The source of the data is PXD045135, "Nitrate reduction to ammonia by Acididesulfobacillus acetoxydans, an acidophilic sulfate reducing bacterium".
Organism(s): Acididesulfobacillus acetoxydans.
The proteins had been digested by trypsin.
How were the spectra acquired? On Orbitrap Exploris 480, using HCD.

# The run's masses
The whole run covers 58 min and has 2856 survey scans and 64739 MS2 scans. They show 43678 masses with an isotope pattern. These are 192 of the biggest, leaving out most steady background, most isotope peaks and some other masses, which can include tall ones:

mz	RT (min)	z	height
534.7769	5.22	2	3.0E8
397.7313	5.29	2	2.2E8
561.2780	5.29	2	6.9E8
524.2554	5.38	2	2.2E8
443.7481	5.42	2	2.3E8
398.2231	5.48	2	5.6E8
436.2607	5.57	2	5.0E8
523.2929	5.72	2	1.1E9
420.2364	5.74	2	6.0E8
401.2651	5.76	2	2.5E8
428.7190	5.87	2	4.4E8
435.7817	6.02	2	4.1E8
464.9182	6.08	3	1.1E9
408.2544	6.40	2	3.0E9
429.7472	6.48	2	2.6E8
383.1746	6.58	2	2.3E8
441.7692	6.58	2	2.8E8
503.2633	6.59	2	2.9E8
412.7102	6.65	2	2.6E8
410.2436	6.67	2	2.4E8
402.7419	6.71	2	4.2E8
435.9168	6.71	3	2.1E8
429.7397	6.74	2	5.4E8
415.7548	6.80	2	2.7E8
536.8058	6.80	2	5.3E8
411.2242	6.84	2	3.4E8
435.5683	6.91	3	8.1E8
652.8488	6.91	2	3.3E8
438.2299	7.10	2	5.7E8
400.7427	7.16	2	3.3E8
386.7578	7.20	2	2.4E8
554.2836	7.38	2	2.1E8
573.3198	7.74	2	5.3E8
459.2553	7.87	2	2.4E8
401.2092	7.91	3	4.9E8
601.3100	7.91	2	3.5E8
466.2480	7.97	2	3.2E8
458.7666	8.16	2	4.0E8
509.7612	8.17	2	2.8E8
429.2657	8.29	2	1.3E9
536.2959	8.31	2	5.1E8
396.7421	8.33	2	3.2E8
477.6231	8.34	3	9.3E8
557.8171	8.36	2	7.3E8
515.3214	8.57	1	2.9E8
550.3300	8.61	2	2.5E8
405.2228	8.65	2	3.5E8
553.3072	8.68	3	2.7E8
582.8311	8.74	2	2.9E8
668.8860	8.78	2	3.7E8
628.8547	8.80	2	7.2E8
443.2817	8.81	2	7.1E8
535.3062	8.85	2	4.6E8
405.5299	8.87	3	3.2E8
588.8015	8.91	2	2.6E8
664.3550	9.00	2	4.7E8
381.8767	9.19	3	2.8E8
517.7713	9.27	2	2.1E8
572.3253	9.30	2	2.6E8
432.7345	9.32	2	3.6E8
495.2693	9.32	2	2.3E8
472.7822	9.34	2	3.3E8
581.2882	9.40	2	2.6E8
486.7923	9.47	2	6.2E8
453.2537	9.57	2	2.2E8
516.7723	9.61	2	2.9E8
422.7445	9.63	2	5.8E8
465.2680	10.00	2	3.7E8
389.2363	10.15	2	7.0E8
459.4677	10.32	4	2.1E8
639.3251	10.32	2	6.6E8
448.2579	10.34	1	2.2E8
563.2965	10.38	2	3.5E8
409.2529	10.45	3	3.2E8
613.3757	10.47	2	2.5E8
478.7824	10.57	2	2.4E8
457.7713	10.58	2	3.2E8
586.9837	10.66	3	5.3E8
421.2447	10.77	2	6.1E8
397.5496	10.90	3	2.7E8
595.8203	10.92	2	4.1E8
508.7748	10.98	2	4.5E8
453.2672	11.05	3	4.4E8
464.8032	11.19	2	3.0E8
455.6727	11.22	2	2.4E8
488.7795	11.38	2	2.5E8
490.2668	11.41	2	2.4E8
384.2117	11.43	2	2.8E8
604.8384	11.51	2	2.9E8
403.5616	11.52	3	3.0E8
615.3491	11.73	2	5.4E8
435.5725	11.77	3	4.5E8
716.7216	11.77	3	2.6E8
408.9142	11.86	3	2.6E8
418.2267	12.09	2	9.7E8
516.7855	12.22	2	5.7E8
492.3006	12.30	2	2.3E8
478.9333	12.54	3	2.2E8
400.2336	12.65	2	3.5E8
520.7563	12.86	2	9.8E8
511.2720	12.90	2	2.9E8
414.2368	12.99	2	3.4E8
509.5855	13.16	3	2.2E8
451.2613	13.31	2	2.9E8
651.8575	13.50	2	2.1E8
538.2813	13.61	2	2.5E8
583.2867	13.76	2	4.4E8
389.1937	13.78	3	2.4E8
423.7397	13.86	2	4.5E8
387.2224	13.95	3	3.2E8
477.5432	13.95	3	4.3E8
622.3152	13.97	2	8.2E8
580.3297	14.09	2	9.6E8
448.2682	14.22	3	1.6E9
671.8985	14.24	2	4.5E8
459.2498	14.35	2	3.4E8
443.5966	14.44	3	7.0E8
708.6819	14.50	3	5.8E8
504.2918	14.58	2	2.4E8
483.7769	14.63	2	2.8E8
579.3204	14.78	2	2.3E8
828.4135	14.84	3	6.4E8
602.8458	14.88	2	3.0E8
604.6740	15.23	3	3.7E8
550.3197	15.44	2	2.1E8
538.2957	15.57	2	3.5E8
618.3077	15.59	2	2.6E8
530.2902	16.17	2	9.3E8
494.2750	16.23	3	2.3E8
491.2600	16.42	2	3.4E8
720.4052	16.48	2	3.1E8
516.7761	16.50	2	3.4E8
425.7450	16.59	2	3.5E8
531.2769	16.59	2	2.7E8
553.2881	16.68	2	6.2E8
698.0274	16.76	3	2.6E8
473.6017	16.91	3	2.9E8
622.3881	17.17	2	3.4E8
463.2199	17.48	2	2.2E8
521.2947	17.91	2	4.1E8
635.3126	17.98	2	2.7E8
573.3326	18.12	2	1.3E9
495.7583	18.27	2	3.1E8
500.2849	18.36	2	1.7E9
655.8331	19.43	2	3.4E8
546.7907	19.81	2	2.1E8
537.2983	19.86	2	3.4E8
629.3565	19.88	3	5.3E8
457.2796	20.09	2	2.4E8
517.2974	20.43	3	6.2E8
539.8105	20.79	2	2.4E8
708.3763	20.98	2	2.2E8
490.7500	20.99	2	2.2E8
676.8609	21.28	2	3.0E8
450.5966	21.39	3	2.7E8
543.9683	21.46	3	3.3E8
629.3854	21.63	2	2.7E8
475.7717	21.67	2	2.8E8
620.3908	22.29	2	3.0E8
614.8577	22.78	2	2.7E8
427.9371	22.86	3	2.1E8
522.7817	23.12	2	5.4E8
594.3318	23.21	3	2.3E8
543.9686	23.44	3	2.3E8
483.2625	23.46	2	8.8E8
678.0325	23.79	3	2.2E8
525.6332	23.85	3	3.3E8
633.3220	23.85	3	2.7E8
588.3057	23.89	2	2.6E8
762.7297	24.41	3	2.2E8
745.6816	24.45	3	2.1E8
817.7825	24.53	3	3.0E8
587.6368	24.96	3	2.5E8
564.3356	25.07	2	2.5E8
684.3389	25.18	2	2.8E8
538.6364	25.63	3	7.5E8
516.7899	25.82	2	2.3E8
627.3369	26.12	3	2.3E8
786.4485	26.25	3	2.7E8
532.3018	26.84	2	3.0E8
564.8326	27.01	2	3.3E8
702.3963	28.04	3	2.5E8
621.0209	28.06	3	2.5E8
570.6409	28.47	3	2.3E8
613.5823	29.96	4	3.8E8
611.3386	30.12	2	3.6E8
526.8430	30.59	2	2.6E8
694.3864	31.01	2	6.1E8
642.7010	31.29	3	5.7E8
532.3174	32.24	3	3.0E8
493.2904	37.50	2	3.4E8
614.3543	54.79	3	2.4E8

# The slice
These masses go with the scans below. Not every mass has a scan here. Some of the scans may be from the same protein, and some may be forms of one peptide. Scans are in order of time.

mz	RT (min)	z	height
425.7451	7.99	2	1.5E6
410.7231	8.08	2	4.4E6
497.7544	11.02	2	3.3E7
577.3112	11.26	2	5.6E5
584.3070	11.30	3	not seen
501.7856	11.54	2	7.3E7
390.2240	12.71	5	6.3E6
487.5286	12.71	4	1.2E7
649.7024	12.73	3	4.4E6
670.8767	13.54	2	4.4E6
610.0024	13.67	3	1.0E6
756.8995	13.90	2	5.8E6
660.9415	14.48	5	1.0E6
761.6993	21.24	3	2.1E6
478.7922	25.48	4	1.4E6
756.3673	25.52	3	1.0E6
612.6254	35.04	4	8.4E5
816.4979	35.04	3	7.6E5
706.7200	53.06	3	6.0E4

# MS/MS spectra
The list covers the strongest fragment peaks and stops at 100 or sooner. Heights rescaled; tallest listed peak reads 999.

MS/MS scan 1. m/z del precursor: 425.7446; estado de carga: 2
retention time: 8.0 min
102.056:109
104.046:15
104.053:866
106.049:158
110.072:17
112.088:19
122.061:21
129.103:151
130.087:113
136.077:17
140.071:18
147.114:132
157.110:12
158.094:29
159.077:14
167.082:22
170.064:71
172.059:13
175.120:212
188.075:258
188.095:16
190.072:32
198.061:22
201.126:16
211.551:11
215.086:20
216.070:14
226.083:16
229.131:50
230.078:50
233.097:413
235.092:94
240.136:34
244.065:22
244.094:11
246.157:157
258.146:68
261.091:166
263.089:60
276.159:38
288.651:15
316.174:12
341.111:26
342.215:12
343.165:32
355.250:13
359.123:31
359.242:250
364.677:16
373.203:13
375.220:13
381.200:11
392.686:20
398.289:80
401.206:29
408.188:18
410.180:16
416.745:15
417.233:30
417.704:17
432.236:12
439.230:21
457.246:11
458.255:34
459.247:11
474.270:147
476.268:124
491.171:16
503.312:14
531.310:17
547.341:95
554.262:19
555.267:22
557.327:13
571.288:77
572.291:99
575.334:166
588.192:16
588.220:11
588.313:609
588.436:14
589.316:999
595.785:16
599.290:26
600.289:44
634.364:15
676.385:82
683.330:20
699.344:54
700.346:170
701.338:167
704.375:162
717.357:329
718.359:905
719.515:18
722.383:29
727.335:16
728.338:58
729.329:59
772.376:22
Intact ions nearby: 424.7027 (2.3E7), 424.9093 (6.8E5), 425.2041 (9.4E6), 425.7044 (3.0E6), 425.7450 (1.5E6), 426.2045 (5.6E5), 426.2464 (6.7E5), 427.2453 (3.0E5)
Candidate sequences:
* RAFTVEK, probable
Fragment annotation:
102.056  Imm-E
112.088  Imm-R-17
129.103  y1-18
130.087  y1-17
147.114  y1
258.146  y2-18
276.159  y2
375.220  b3
416.745  parent-18^2
417.233  parent-17^2
458.255  b4-18
459.247  y4-17
476.268  b4
547.341  a5
557.327  b5-18
575.334  b5
676.385  y6-18
704.375  b6
Probable co-eluting peptide: MENDIAR, charge 2, m/z 424.70; its peaks: y1 175.120, y2 246.157, b2 261.091, y3 359.242, y4 474.270, y5 588.313, y6 717.357

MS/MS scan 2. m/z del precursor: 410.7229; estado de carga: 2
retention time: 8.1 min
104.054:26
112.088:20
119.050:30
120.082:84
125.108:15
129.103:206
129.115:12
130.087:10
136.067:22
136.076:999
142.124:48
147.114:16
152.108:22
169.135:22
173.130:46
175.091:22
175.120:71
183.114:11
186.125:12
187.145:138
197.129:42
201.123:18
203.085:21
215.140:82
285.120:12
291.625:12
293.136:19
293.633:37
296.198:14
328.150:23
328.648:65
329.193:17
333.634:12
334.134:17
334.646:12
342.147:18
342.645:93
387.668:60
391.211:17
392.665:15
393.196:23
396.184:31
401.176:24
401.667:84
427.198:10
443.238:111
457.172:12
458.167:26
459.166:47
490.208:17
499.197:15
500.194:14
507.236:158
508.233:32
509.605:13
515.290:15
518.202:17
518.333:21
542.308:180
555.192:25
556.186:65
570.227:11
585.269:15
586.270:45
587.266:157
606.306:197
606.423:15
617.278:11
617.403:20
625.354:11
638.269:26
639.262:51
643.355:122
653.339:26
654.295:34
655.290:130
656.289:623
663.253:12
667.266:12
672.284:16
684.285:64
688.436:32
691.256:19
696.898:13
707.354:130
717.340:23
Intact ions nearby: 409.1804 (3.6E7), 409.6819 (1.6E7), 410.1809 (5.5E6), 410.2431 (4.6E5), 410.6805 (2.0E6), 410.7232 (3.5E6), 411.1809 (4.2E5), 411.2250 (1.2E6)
Candidate sequences:
* LTVNAM(ox)R, secure
Fragment annotation:
104.054  Imm-M
112.088  Imm-R-17
129.115  Imm-R
175.120  y1
187.145  a2
197.129  b2-18
215.140  b2
296.198  b3-18
329.193  y3-64
393.196  y3
443.238  y4-64
490.208  y4-17
507.236  y4
542.308  y5-64
606.306  y5
643.355  y6-64
707.354  y6

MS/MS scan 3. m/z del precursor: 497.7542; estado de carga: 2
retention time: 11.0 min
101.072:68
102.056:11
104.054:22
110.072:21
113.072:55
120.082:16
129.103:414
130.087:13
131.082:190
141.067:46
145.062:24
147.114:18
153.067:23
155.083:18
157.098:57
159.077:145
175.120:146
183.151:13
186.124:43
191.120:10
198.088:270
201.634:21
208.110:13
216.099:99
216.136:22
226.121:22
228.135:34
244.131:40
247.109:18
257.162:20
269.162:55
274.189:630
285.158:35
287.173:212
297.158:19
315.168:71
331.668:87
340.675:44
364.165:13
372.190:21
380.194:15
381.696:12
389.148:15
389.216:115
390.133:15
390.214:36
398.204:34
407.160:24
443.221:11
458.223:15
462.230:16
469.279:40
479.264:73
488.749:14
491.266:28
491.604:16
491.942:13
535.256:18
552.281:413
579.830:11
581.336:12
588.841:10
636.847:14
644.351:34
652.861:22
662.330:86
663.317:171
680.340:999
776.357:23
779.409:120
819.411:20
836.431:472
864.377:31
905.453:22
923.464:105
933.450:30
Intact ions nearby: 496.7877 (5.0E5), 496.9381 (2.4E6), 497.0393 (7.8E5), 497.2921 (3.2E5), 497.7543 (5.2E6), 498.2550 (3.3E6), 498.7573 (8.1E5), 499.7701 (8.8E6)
Candidate sequences:
* ASGVQYDVR, secure
Fragment annotation:
101.072  Imm-Q
129.103  internal-GV-28
131.082  a2
141.067  b2-18
145.062  internal-SG
157.098  internal-GV
159.077  b2
175.120  y1
198.088  b3-18
216.099  b3
226.121  internal-SGV-18
228.135  internal-VQ
244.131  internal-SGV
257.162  y2-17
274.189  y2
285.158  internal-GVQ
287.173  a4
297.158  b4-18
315.168  b4
331.668  y5-18^2
340.675  y5^2
372.190  y3-17
381.696  y6-17^2
389.216  y3
407.160  internal-QYD
462.230  y8^2
488.749  parent-18^2
535.256  y4-17
552.281  y4
662.330  y5-18
663.317  y5-17
680.340  y5
779.409  y6
819.411  y7-17
836.431  y7
905.453  y8-18
923.464  y8

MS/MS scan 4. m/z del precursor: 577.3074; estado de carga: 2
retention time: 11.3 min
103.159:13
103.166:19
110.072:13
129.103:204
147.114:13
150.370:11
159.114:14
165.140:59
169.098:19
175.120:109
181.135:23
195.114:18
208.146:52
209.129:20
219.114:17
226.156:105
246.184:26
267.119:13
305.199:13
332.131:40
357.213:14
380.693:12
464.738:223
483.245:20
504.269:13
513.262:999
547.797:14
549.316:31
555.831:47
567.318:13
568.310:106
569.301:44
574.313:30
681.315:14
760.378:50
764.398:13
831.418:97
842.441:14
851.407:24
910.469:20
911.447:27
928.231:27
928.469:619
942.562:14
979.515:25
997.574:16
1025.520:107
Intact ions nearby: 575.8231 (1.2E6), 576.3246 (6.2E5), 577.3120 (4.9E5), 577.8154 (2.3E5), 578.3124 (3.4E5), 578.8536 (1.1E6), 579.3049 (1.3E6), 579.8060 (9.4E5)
Candidate sequences:
* KPPAGEVYHR, probable
Fragment annotation:
110.072  Imm-H
169.098  internal-PA
175.120  y1
195.114  internal-PP
208.146  b2-18
209.129  b2-17
226.156  b2
305.199  b3-18
380.693  y6^2
464.738  y8^2
513.262  y9^2
568.310  parent-18^2
574.313  y4
760.378  y6
831.418  y7
842.441  b8
911.447  y8-17
928.469  y8
979.515  b9
1025.520  y9

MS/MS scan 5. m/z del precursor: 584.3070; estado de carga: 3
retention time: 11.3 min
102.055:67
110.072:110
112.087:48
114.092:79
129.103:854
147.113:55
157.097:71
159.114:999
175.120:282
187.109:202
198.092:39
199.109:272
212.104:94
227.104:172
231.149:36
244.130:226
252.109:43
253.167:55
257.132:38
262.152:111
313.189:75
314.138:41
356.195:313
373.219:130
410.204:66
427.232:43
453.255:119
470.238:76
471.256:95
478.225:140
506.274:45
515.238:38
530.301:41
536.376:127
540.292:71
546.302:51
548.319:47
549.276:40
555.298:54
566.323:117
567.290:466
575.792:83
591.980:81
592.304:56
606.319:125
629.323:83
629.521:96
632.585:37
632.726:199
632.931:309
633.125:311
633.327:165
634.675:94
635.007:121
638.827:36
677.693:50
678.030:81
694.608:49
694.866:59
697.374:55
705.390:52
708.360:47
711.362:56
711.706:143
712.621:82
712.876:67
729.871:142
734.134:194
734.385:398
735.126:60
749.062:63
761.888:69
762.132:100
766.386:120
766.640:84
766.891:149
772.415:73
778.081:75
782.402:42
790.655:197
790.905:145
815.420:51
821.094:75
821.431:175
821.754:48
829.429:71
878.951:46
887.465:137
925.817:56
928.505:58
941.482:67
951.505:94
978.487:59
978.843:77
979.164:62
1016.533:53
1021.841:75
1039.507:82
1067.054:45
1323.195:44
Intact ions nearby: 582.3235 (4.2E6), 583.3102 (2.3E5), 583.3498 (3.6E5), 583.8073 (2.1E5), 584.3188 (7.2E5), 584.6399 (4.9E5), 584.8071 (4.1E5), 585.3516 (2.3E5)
Candidate sequences: no confident match

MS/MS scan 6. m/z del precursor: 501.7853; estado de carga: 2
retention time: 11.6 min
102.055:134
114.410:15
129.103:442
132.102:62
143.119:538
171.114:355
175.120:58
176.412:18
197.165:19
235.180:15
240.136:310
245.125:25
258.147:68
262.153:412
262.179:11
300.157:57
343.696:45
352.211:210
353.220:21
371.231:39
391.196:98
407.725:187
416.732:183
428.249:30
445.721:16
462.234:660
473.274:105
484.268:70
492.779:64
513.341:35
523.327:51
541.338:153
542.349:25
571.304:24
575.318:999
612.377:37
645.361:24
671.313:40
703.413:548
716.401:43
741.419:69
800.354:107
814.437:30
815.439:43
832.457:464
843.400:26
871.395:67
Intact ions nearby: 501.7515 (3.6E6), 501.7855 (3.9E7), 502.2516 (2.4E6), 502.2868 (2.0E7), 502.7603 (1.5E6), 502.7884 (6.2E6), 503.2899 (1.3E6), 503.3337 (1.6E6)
Candidate sequences:
* GLEKLAESR, secure
Fragment annotation:
102.055  Imm-E
143.119  a2
171.114  b2
175.120  y1
240.136  internal-EK-18
245.125  y2-17
258.147  internal-EK
262.153  y2
300.157  b3
343.696  y6-17^2
352.211  y6^2
353.220  internal-LEK-18
371.231  internal-LEK
391.196  y3
407.725  y7-18^2
416.732  y7^2
428.249  b4
462.234  y4
473.274  y8^2
492.779  parent-18^2
513.341  a5
523.327  b5-18
541.338  b5
575.318  y5
612.377  b6
703.413  y6
741.419  b7
832.457  y7

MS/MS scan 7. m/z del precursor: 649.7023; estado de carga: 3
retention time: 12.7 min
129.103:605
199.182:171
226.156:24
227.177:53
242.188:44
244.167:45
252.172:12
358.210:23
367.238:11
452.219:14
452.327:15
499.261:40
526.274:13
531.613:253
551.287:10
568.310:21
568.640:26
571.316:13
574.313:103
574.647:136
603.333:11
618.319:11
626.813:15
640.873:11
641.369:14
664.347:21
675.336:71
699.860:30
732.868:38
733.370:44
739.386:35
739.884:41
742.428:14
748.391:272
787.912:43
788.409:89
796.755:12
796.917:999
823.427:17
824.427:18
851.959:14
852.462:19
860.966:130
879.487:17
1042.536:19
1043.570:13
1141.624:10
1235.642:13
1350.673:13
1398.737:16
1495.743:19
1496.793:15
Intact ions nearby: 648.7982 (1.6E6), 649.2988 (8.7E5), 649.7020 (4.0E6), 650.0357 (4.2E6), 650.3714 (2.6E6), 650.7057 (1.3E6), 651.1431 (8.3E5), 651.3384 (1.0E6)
Candidate sequences:
* IIKPPAGEVYHRVENPK, secure
Fragment annotation:
129.103  y1-18
199.182  a2
226.156  y2-18
227.177  b2
242.188  internal-IK
244.167  y2
358.210  y3
452.219  internal-PPAGE
452.327  b4
531.613  y14^3
551.287  internal-PPAGEV
568.310  y5-18
571.316  y9^2
574.313  y15^3
574.647  y15^3 13C
603.333  b11^2
664.347  y11^2
699.860  y12^2
739.386  y13-18^2
739.884  y13-17^2
742.428  y6
748.391  y13^2
787.912  y14-18^2
788.409  y14-17^2
796.917  y14^2
851.959  y15-18^2
852.462  b15^2
860.966  y15^2
879.487  y7
1042.536  y8
1141.624  y9
1398.737  y12
1495.743  y13

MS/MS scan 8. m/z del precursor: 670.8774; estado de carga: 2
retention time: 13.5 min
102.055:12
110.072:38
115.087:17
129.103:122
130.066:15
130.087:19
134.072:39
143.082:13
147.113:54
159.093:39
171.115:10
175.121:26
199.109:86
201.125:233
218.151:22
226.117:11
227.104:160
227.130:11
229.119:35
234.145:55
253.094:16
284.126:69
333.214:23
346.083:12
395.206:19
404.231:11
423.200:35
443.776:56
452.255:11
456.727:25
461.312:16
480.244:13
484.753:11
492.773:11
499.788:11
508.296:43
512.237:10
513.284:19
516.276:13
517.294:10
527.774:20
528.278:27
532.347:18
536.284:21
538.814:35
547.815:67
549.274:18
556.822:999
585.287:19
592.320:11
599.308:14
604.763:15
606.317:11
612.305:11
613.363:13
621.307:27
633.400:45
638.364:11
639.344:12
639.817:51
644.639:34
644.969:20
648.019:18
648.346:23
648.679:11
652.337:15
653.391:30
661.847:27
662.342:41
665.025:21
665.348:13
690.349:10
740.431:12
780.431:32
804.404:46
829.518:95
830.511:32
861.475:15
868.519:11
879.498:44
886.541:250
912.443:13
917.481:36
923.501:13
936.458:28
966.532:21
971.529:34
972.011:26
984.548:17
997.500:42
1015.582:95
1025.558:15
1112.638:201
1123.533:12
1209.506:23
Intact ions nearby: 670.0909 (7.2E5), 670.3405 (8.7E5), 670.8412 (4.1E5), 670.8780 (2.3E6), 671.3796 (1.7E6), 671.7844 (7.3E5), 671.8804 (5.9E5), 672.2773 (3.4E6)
Candidate sequences:
* DIPEGPVTAKVSK, secure
Fragment annotation:
102.055  Imm-E
129.103  y1-18
130.087  y1-17
147.113  y1
199.109  internal-PE-28
201.125  a2
227.104  internal-PE
229.119  b2
234.145  y2
284.126  internal-PEG
333.214  y3
443.776  y9^2
461.312  y4
480.244  internal-PEGPV
508.296  y10^2
512.237  b5
532.347  y5
547.815  y11-18^2
556.822  y11^2
613.363  y12^2
633.400  y6
690.349  b7-18
829.518  y8
886.541  y9
1015.582  y10
1112.638  y11
Probable co-eluting peptide: VADHINTGQWAK, charge 2, m/z 670.34; its peaks: b2 171.115, y2 218.151, y3 404.231, b4 423.200, b5 536.284, y7 804.404, b9 936.458

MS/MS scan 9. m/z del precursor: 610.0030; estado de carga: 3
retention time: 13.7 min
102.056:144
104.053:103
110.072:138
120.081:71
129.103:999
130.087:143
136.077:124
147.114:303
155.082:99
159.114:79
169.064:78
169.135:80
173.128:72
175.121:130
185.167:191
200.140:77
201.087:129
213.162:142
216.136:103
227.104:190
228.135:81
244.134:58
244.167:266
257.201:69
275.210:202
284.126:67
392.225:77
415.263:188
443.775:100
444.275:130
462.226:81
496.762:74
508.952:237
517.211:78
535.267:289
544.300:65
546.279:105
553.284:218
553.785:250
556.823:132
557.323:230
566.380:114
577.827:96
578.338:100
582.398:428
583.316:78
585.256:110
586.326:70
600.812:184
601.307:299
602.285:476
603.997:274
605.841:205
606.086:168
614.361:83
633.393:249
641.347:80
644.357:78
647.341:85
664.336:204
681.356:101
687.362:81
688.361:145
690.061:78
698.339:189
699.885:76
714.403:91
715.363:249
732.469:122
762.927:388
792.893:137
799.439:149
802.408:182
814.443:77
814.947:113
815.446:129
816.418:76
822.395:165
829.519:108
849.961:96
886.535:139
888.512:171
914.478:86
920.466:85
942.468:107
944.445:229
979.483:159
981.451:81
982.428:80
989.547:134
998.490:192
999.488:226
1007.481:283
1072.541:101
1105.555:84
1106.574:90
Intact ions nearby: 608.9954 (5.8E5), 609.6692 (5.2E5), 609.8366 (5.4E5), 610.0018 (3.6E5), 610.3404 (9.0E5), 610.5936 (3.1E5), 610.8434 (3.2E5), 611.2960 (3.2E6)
Candidate sequences:
* QAMRDIPEGPVTAKVSK isolated at M+1, secure
Fragment annotation:
102.056  Imm-E
104.053  Imm-M
129.103  y1-18
130.087  y1-17
147.114  y1
216.136  y2-18
284.126  internal-PEG
415.263  y8^2
443.775  y9^2
444.275  y4-17
462.226  b8-18^2
556.823  y11^2
557.323  y11^2 13C
585.256  b5-17
602.285  b5
603.997  parent-17^3
633.393  y6
687.362  a6
688.361  a6 13C
698.339  b6-17
715.363  b6
732.469  y7
814.443  y15^2
814.947  y15^2 13C
815.446  y15^2 13C2
829.519  y8
849.961  y16^2
886.535  y9
981.451  b9-17
998.490  b9
999.488  b9 13C

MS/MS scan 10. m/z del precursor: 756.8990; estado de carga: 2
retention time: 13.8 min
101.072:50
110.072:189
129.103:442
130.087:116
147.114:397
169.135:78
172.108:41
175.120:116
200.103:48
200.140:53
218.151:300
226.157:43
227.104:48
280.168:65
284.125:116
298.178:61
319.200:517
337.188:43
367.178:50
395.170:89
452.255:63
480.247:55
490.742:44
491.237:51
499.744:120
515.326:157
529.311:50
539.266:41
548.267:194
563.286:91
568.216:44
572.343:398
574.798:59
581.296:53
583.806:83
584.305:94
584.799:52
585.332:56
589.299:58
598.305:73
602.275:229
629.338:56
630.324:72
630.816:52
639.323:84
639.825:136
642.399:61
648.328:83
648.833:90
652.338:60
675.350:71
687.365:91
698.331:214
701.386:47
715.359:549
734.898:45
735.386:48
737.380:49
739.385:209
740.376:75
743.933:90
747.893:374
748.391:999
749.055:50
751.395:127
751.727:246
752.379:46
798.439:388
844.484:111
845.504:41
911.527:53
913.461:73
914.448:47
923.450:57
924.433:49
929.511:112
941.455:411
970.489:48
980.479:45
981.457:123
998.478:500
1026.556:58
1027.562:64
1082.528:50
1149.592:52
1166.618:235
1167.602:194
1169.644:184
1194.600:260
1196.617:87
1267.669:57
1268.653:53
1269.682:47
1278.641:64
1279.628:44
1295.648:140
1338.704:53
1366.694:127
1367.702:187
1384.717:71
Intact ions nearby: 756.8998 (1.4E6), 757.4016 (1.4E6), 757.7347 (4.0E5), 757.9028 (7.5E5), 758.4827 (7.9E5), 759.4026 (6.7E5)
Candidate sequences:
* QAMRDIPEGPVTAK, secure
Fragment annotation:
101.072  a1
129.103  y1-18
130.087  y1-17
147.114  y1
172.108  a2
200.103  b2
200.140  y2-18
218.151  y2
227.104  internal-PE
280.168  internal-PVT-18
284.125  internal-PEG
298.178  internal-PVT
319.200  y3
480.247  internal-PEGPV
490.742  b9-18^2
499.744  b9^2
515.326  y5
539.266  b10-18^2
548.267  b10^2
572.343  y6
581.296  internal-PEGPVT
602.275  b5
639.323  b12-18^2
648.328  b12^2
648.833  y12-17^2
687.365  a6
698.331  b6-17
701.386  y7
715.359  b6
747.893  parent-18^2
748.391  parent-17^2
798.439  y8
911.527  y9
913.461  a8
923.450  b8-18
924.433  b8-17
941.455  b8
981.457  b9-17
998.478  b9
1026.556  y10
1027.562  y10 13C
1194.600  b11
1295.648  b12
1366.694  b13
1367.702  y13-17

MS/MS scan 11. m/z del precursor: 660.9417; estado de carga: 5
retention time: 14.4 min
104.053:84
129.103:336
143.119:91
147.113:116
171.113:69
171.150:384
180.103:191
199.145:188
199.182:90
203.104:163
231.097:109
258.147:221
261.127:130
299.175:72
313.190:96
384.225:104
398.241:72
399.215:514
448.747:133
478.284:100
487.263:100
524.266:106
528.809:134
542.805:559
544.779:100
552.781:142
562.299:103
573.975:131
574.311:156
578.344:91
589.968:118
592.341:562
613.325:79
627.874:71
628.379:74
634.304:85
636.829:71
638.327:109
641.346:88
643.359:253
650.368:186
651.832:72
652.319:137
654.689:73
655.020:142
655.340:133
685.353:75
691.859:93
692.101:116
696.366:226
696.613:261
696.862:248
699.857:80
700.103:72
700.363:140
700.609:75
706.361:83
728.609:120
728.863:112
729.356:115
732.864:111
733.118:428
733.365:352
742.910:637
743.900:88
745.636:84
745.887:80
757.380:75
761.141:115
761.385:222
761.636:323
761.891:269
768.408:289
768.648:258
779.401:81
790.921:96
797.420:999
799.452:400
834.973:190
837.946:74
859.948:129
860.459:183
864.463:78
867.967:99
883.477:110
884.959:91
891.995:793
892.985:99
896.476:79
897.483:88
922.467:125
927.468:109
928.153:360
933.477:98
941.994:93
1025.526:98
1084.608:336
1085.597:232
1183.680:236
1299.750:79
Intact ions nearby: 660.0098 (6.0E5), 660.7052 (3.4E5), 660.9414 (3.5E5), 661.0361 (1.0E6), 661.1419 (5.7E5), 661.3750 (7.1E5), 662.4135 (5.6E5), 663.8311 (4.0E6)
Candidate sequences: unknown

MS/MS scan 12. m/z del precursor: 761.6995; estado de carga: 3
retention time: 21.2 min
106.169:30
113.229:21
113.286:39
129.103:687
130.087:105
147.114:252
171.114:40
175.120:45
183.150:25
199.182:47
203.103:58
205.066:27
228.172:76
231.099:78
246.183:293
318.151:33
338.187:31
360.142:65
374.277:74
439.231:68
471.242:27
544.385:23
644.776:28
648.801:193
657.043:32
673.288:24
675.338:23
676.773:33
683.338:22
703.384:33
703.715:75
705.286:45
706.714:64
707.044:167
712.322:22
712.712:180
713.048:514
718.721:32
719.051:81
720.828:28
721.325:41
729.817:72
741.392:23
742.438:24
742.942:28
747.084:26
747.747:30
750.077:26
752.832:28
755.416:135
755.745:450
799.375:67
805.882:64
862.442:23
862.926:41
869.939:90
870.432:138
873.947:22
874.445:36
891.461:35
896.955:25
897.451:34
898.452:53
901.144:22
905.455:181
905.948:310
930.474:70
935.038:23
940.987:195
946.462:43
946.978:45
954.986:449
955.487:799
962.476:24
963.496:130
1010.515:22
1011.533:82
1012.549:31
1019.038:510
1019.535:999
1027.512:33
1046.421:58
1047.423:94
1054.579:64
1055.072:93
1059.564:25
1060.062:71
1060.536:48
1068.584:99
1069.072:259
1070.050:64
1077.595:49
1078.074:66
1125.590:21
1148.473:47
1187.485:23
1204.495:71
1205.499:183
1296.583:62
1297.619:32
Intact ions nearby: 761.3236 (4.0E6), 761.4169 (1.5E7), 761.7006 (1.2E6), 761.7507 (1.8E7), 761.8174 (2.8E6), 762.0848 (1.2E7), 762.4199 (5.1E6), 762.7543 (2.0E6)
Candidate sequences:
* TEELSLNMGPQHPSM(ox)HGVFR, uncertain
* TEELSLNM(ox)GPQHPSMHGVFR, outside chance
Same sequence; the site is what is uncertain.
Fragment annotation (first sequence):
175.120  y1
203.103  a2
231.099  b2
360.142  b3
683.338  y12^2
805.882  y14^2
930.474  y17-64^2
946.462  y8
962.476  y17^2
Probable co-eluting peptide: AGGERAQEVLNQAREEAVKVK, charge 3, m/z 761.42; its peaks: y1 147.114, y2 246.183, y3 374.277, y5 544.385, b8 799.375, b10 1011.533

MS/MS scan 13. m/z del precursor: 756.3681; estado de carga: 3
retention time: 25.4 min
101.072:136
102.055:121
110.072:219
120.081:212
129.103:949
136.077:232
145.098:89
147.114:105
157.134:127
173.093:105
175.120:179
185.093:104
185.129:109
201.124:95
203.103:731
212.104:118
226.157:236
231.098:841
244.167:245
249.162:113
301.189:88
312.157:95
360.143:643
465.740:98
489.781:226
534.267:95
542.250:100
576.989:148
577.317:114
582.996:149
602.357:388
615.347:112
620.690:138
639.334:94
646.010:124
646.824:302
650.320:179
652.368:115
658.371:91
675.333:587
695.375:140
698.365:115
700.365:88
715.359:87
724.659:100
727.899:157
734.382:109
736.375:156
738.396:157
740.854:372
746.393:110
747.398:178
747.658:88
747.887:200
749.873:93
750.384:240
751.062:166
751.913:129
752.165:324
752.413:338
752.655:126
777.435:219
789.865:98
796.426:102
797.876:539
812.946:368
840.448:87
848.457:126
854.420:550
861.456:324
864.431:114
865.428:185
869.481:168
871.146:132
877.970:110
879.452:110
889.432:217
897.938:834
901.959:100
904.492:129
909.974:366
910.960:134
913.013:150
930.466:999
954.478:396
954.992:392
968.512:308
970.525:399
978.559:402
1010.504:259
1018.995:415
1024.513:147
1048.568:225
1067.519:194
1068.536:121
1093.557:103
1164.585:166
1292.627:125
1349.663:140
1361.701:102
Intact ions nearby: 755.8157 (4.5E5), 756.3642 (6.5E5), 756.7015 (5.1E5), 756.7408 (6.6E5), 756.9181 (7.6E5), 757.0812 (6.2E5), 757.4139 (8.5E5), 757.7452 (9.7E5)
Candidate sequences:
* TEELSLNMGPQHPSMHGVFR, secure
Fragment annotation:
101.072  Imm-Q
102.055  Imm-E
110.072  Imm-H
120.081  Imm-F
175.120  y1
203.103  a2
231.098  b2
360.143  b3
465.740  y8^2
534.267  y9^2
542.250  b5-18
615.347  y5
646.824  y11^2
675.333  y12^2
740.854  y13^2
797.876  y14^2
854.420  y15^2
889.432  y16-17^2
897.938  y16^2
930.466  y8
954.478  y17^2
1018.995  y18^2
1067.519  y9
1292.627  y11
1349.663  y12

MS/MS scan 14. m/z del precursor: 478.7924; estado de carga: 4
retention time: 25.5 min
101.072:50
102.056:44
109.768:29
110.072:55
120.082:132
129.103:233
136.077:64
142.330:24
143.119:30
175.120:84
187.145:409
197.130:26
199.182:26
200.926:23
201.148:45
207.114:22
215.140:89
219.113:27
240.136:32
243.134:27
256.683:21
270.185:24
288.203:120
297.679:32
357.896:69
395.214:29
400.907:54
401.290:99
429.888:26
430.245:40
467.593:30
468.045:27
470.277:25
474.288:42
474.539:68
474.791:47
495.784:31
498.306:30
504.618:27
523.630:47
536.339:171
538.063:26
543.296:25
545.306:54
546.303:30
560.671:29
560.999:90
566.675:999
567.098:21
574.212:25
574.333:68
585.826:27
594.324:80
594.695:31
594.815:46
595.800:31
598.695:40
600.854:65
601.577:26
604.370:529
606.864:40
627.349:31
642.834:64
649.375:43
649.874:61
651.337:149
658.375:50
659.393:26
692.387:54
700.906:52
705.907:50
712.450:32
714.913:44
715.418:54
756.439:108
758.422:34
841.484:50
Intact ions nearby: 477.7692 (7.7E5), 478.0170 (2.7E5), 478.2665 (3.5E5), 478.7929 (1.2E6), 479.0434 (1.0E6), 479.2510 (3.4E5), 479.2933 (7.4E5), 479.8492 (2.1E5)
Candidate sequences:
* TLLRLDEIRESGKILR, secure
Fragment annotation:
102.056  Imm-E
175.120  y1
187.145  a2
197.130  b2-18
201.148  y3^2
215.140  b2
243.134  internal-EI
256.683  y4-17^2
288.203  y2
357.896  y9^3
400.907  y10^3
401.290  y3
474.288  parent-18^4
474.539  parent-17^4
474.791  parent-17^4 13C
498.306  internal-LRLD
536.339  y9^2
566.675  y14^3
600.854  y10^2
604.370  y15^3
649.375  y11-18^2
649.874  y11-18^2 13C
658.375  y11^2
692.387  b12^2
705.907  y12-18^2
714.913  y12^2
715.418  y12^2 13C
756.439  b13^2
841.484  b7

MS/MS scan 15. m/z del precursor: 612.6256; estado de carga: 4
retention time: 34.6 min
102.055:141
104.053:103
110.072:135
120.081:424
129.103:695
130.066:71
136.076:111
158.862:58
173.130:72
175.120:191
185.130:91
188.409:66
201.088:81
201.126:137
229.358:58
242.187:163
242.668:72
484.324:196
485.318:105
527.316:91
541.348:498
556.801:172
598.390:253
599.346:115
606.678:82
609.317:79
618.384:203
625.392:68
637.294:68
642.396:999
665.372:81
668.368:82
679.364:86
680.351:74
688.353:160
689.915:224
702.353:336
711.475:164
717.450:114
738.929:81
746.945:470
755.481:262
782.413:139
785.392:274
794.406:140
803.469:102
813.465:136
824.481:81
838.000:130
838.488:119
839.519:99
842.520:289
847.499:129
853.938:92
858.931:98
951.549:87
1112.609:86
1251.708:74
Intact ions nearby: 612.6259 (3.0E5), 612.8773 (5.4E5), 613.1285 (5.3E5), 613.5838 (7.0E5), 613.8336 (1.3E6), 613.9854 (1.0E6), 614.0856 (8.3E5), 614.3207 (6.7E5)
Candidate sequences:
* LKSVGILPKELAENLSITGPVLR, secure
Fragment annotation:
102.055  Imm-E
173.130  internal-LS-28
175.120  y1
185.130  internal-LA
201.088  internal-AE
201.126  internal-LS
242.187  b2
242.668  y4^2
484.324  y4
485.318  b5
541.348  y5
598.390  b6
625.392  b12^2
642.396  y6
668.368  internal-PKELAE
689.915  b13^2
711.475  b7
746.945  b14^2
755.481  y7
803.469  b15^2
838.000  b16-18^2
838.488  b16-17^2
842.520  y8
1251.708  y12-18

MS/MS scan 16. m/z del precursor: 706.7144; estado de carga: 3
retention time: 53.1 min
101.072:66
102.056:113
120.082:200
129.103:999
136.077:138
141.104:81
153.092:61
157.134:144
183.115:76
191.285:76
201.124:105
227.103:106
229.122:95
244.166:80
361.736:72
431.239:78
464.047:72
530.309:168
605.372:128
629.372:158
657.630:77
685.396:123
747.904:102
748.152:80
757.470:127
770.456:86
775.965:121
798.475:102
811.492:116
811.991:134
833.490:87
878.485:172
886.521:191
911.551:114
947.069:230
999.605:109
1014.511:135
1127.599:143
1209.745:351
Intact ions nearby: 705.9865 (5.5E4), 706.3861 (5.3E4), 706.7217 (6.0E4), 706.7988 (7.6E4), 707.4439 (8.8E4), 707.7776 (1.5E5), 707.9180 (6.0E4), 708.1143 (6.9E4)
Candidate sequences: unknown
Some peaks fit a peptide that may have been co-isolated: KVSAIADILPILEKVVQAGR, charge 3, m/z 707.44; its peaks: y4 431.239, y5 530.309, y6 629.372, y7 757.470, b8 798.475, b9 911.551

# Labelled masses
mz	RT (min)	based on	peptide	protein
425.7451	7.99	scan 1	RAFTVEK	Glycosyl transferases group 1 protein (A0A8S0Y1N4)
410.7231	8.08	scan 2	LTVNAM(ox)R	nuoD
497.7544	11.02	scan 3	ASGVQYDVR	nuoD
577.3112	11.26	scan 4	KPPAGEVYHR	nuoD
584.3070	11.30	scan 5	no label	-
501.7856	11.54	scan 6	GLEKLAESR	nuoD
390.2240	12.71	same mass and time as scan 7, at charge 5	IIKPPAGEVYHRVENPK	nuoD
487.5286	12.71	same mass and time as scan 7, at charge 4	IIKPPAGEVYHRVENPK	nuoD
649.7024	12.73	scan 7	IIKPPAGEVYHRVENPK	nuoD
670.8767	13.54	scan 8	DIPEGPVTAKVSK	nuoD
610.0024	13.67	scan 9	QAMRDIPEGPVTAKVSK isolated at M+1	nuoD
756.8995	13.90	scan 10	QAMRDIPEGPVTAK	nuoD
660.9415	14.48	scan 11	no label	-
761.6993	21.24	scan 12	TEELSLNMGPQHPSM(ox)HGVFR (site uncertain)	nuoD
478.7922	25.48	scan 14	TLLRLDEIRESGKILR	nuoD
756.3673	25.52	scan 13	TEELSLNMGPQHPSMHGVFR	nuoD
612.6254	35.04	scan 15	LKSVGILPKELAENLSITGPVLR	nuoD
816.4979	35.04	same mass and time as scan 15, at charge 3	LKSVGILPKELAENLSITGPVLR	nuoD
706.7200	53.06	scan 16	no label	-

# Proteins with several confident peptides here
- Scans 2, 3, 4, 6, 7, 8, 9, 10, 12, 13, 14 and 15: 11 peptides of NADH-quinone oxidoreductase subunit D (nuoD, A0A8S0X0P8). These scans cover residues 6-25, 48-56, 151-157, 201-232 and 259-308 of its 367 residues.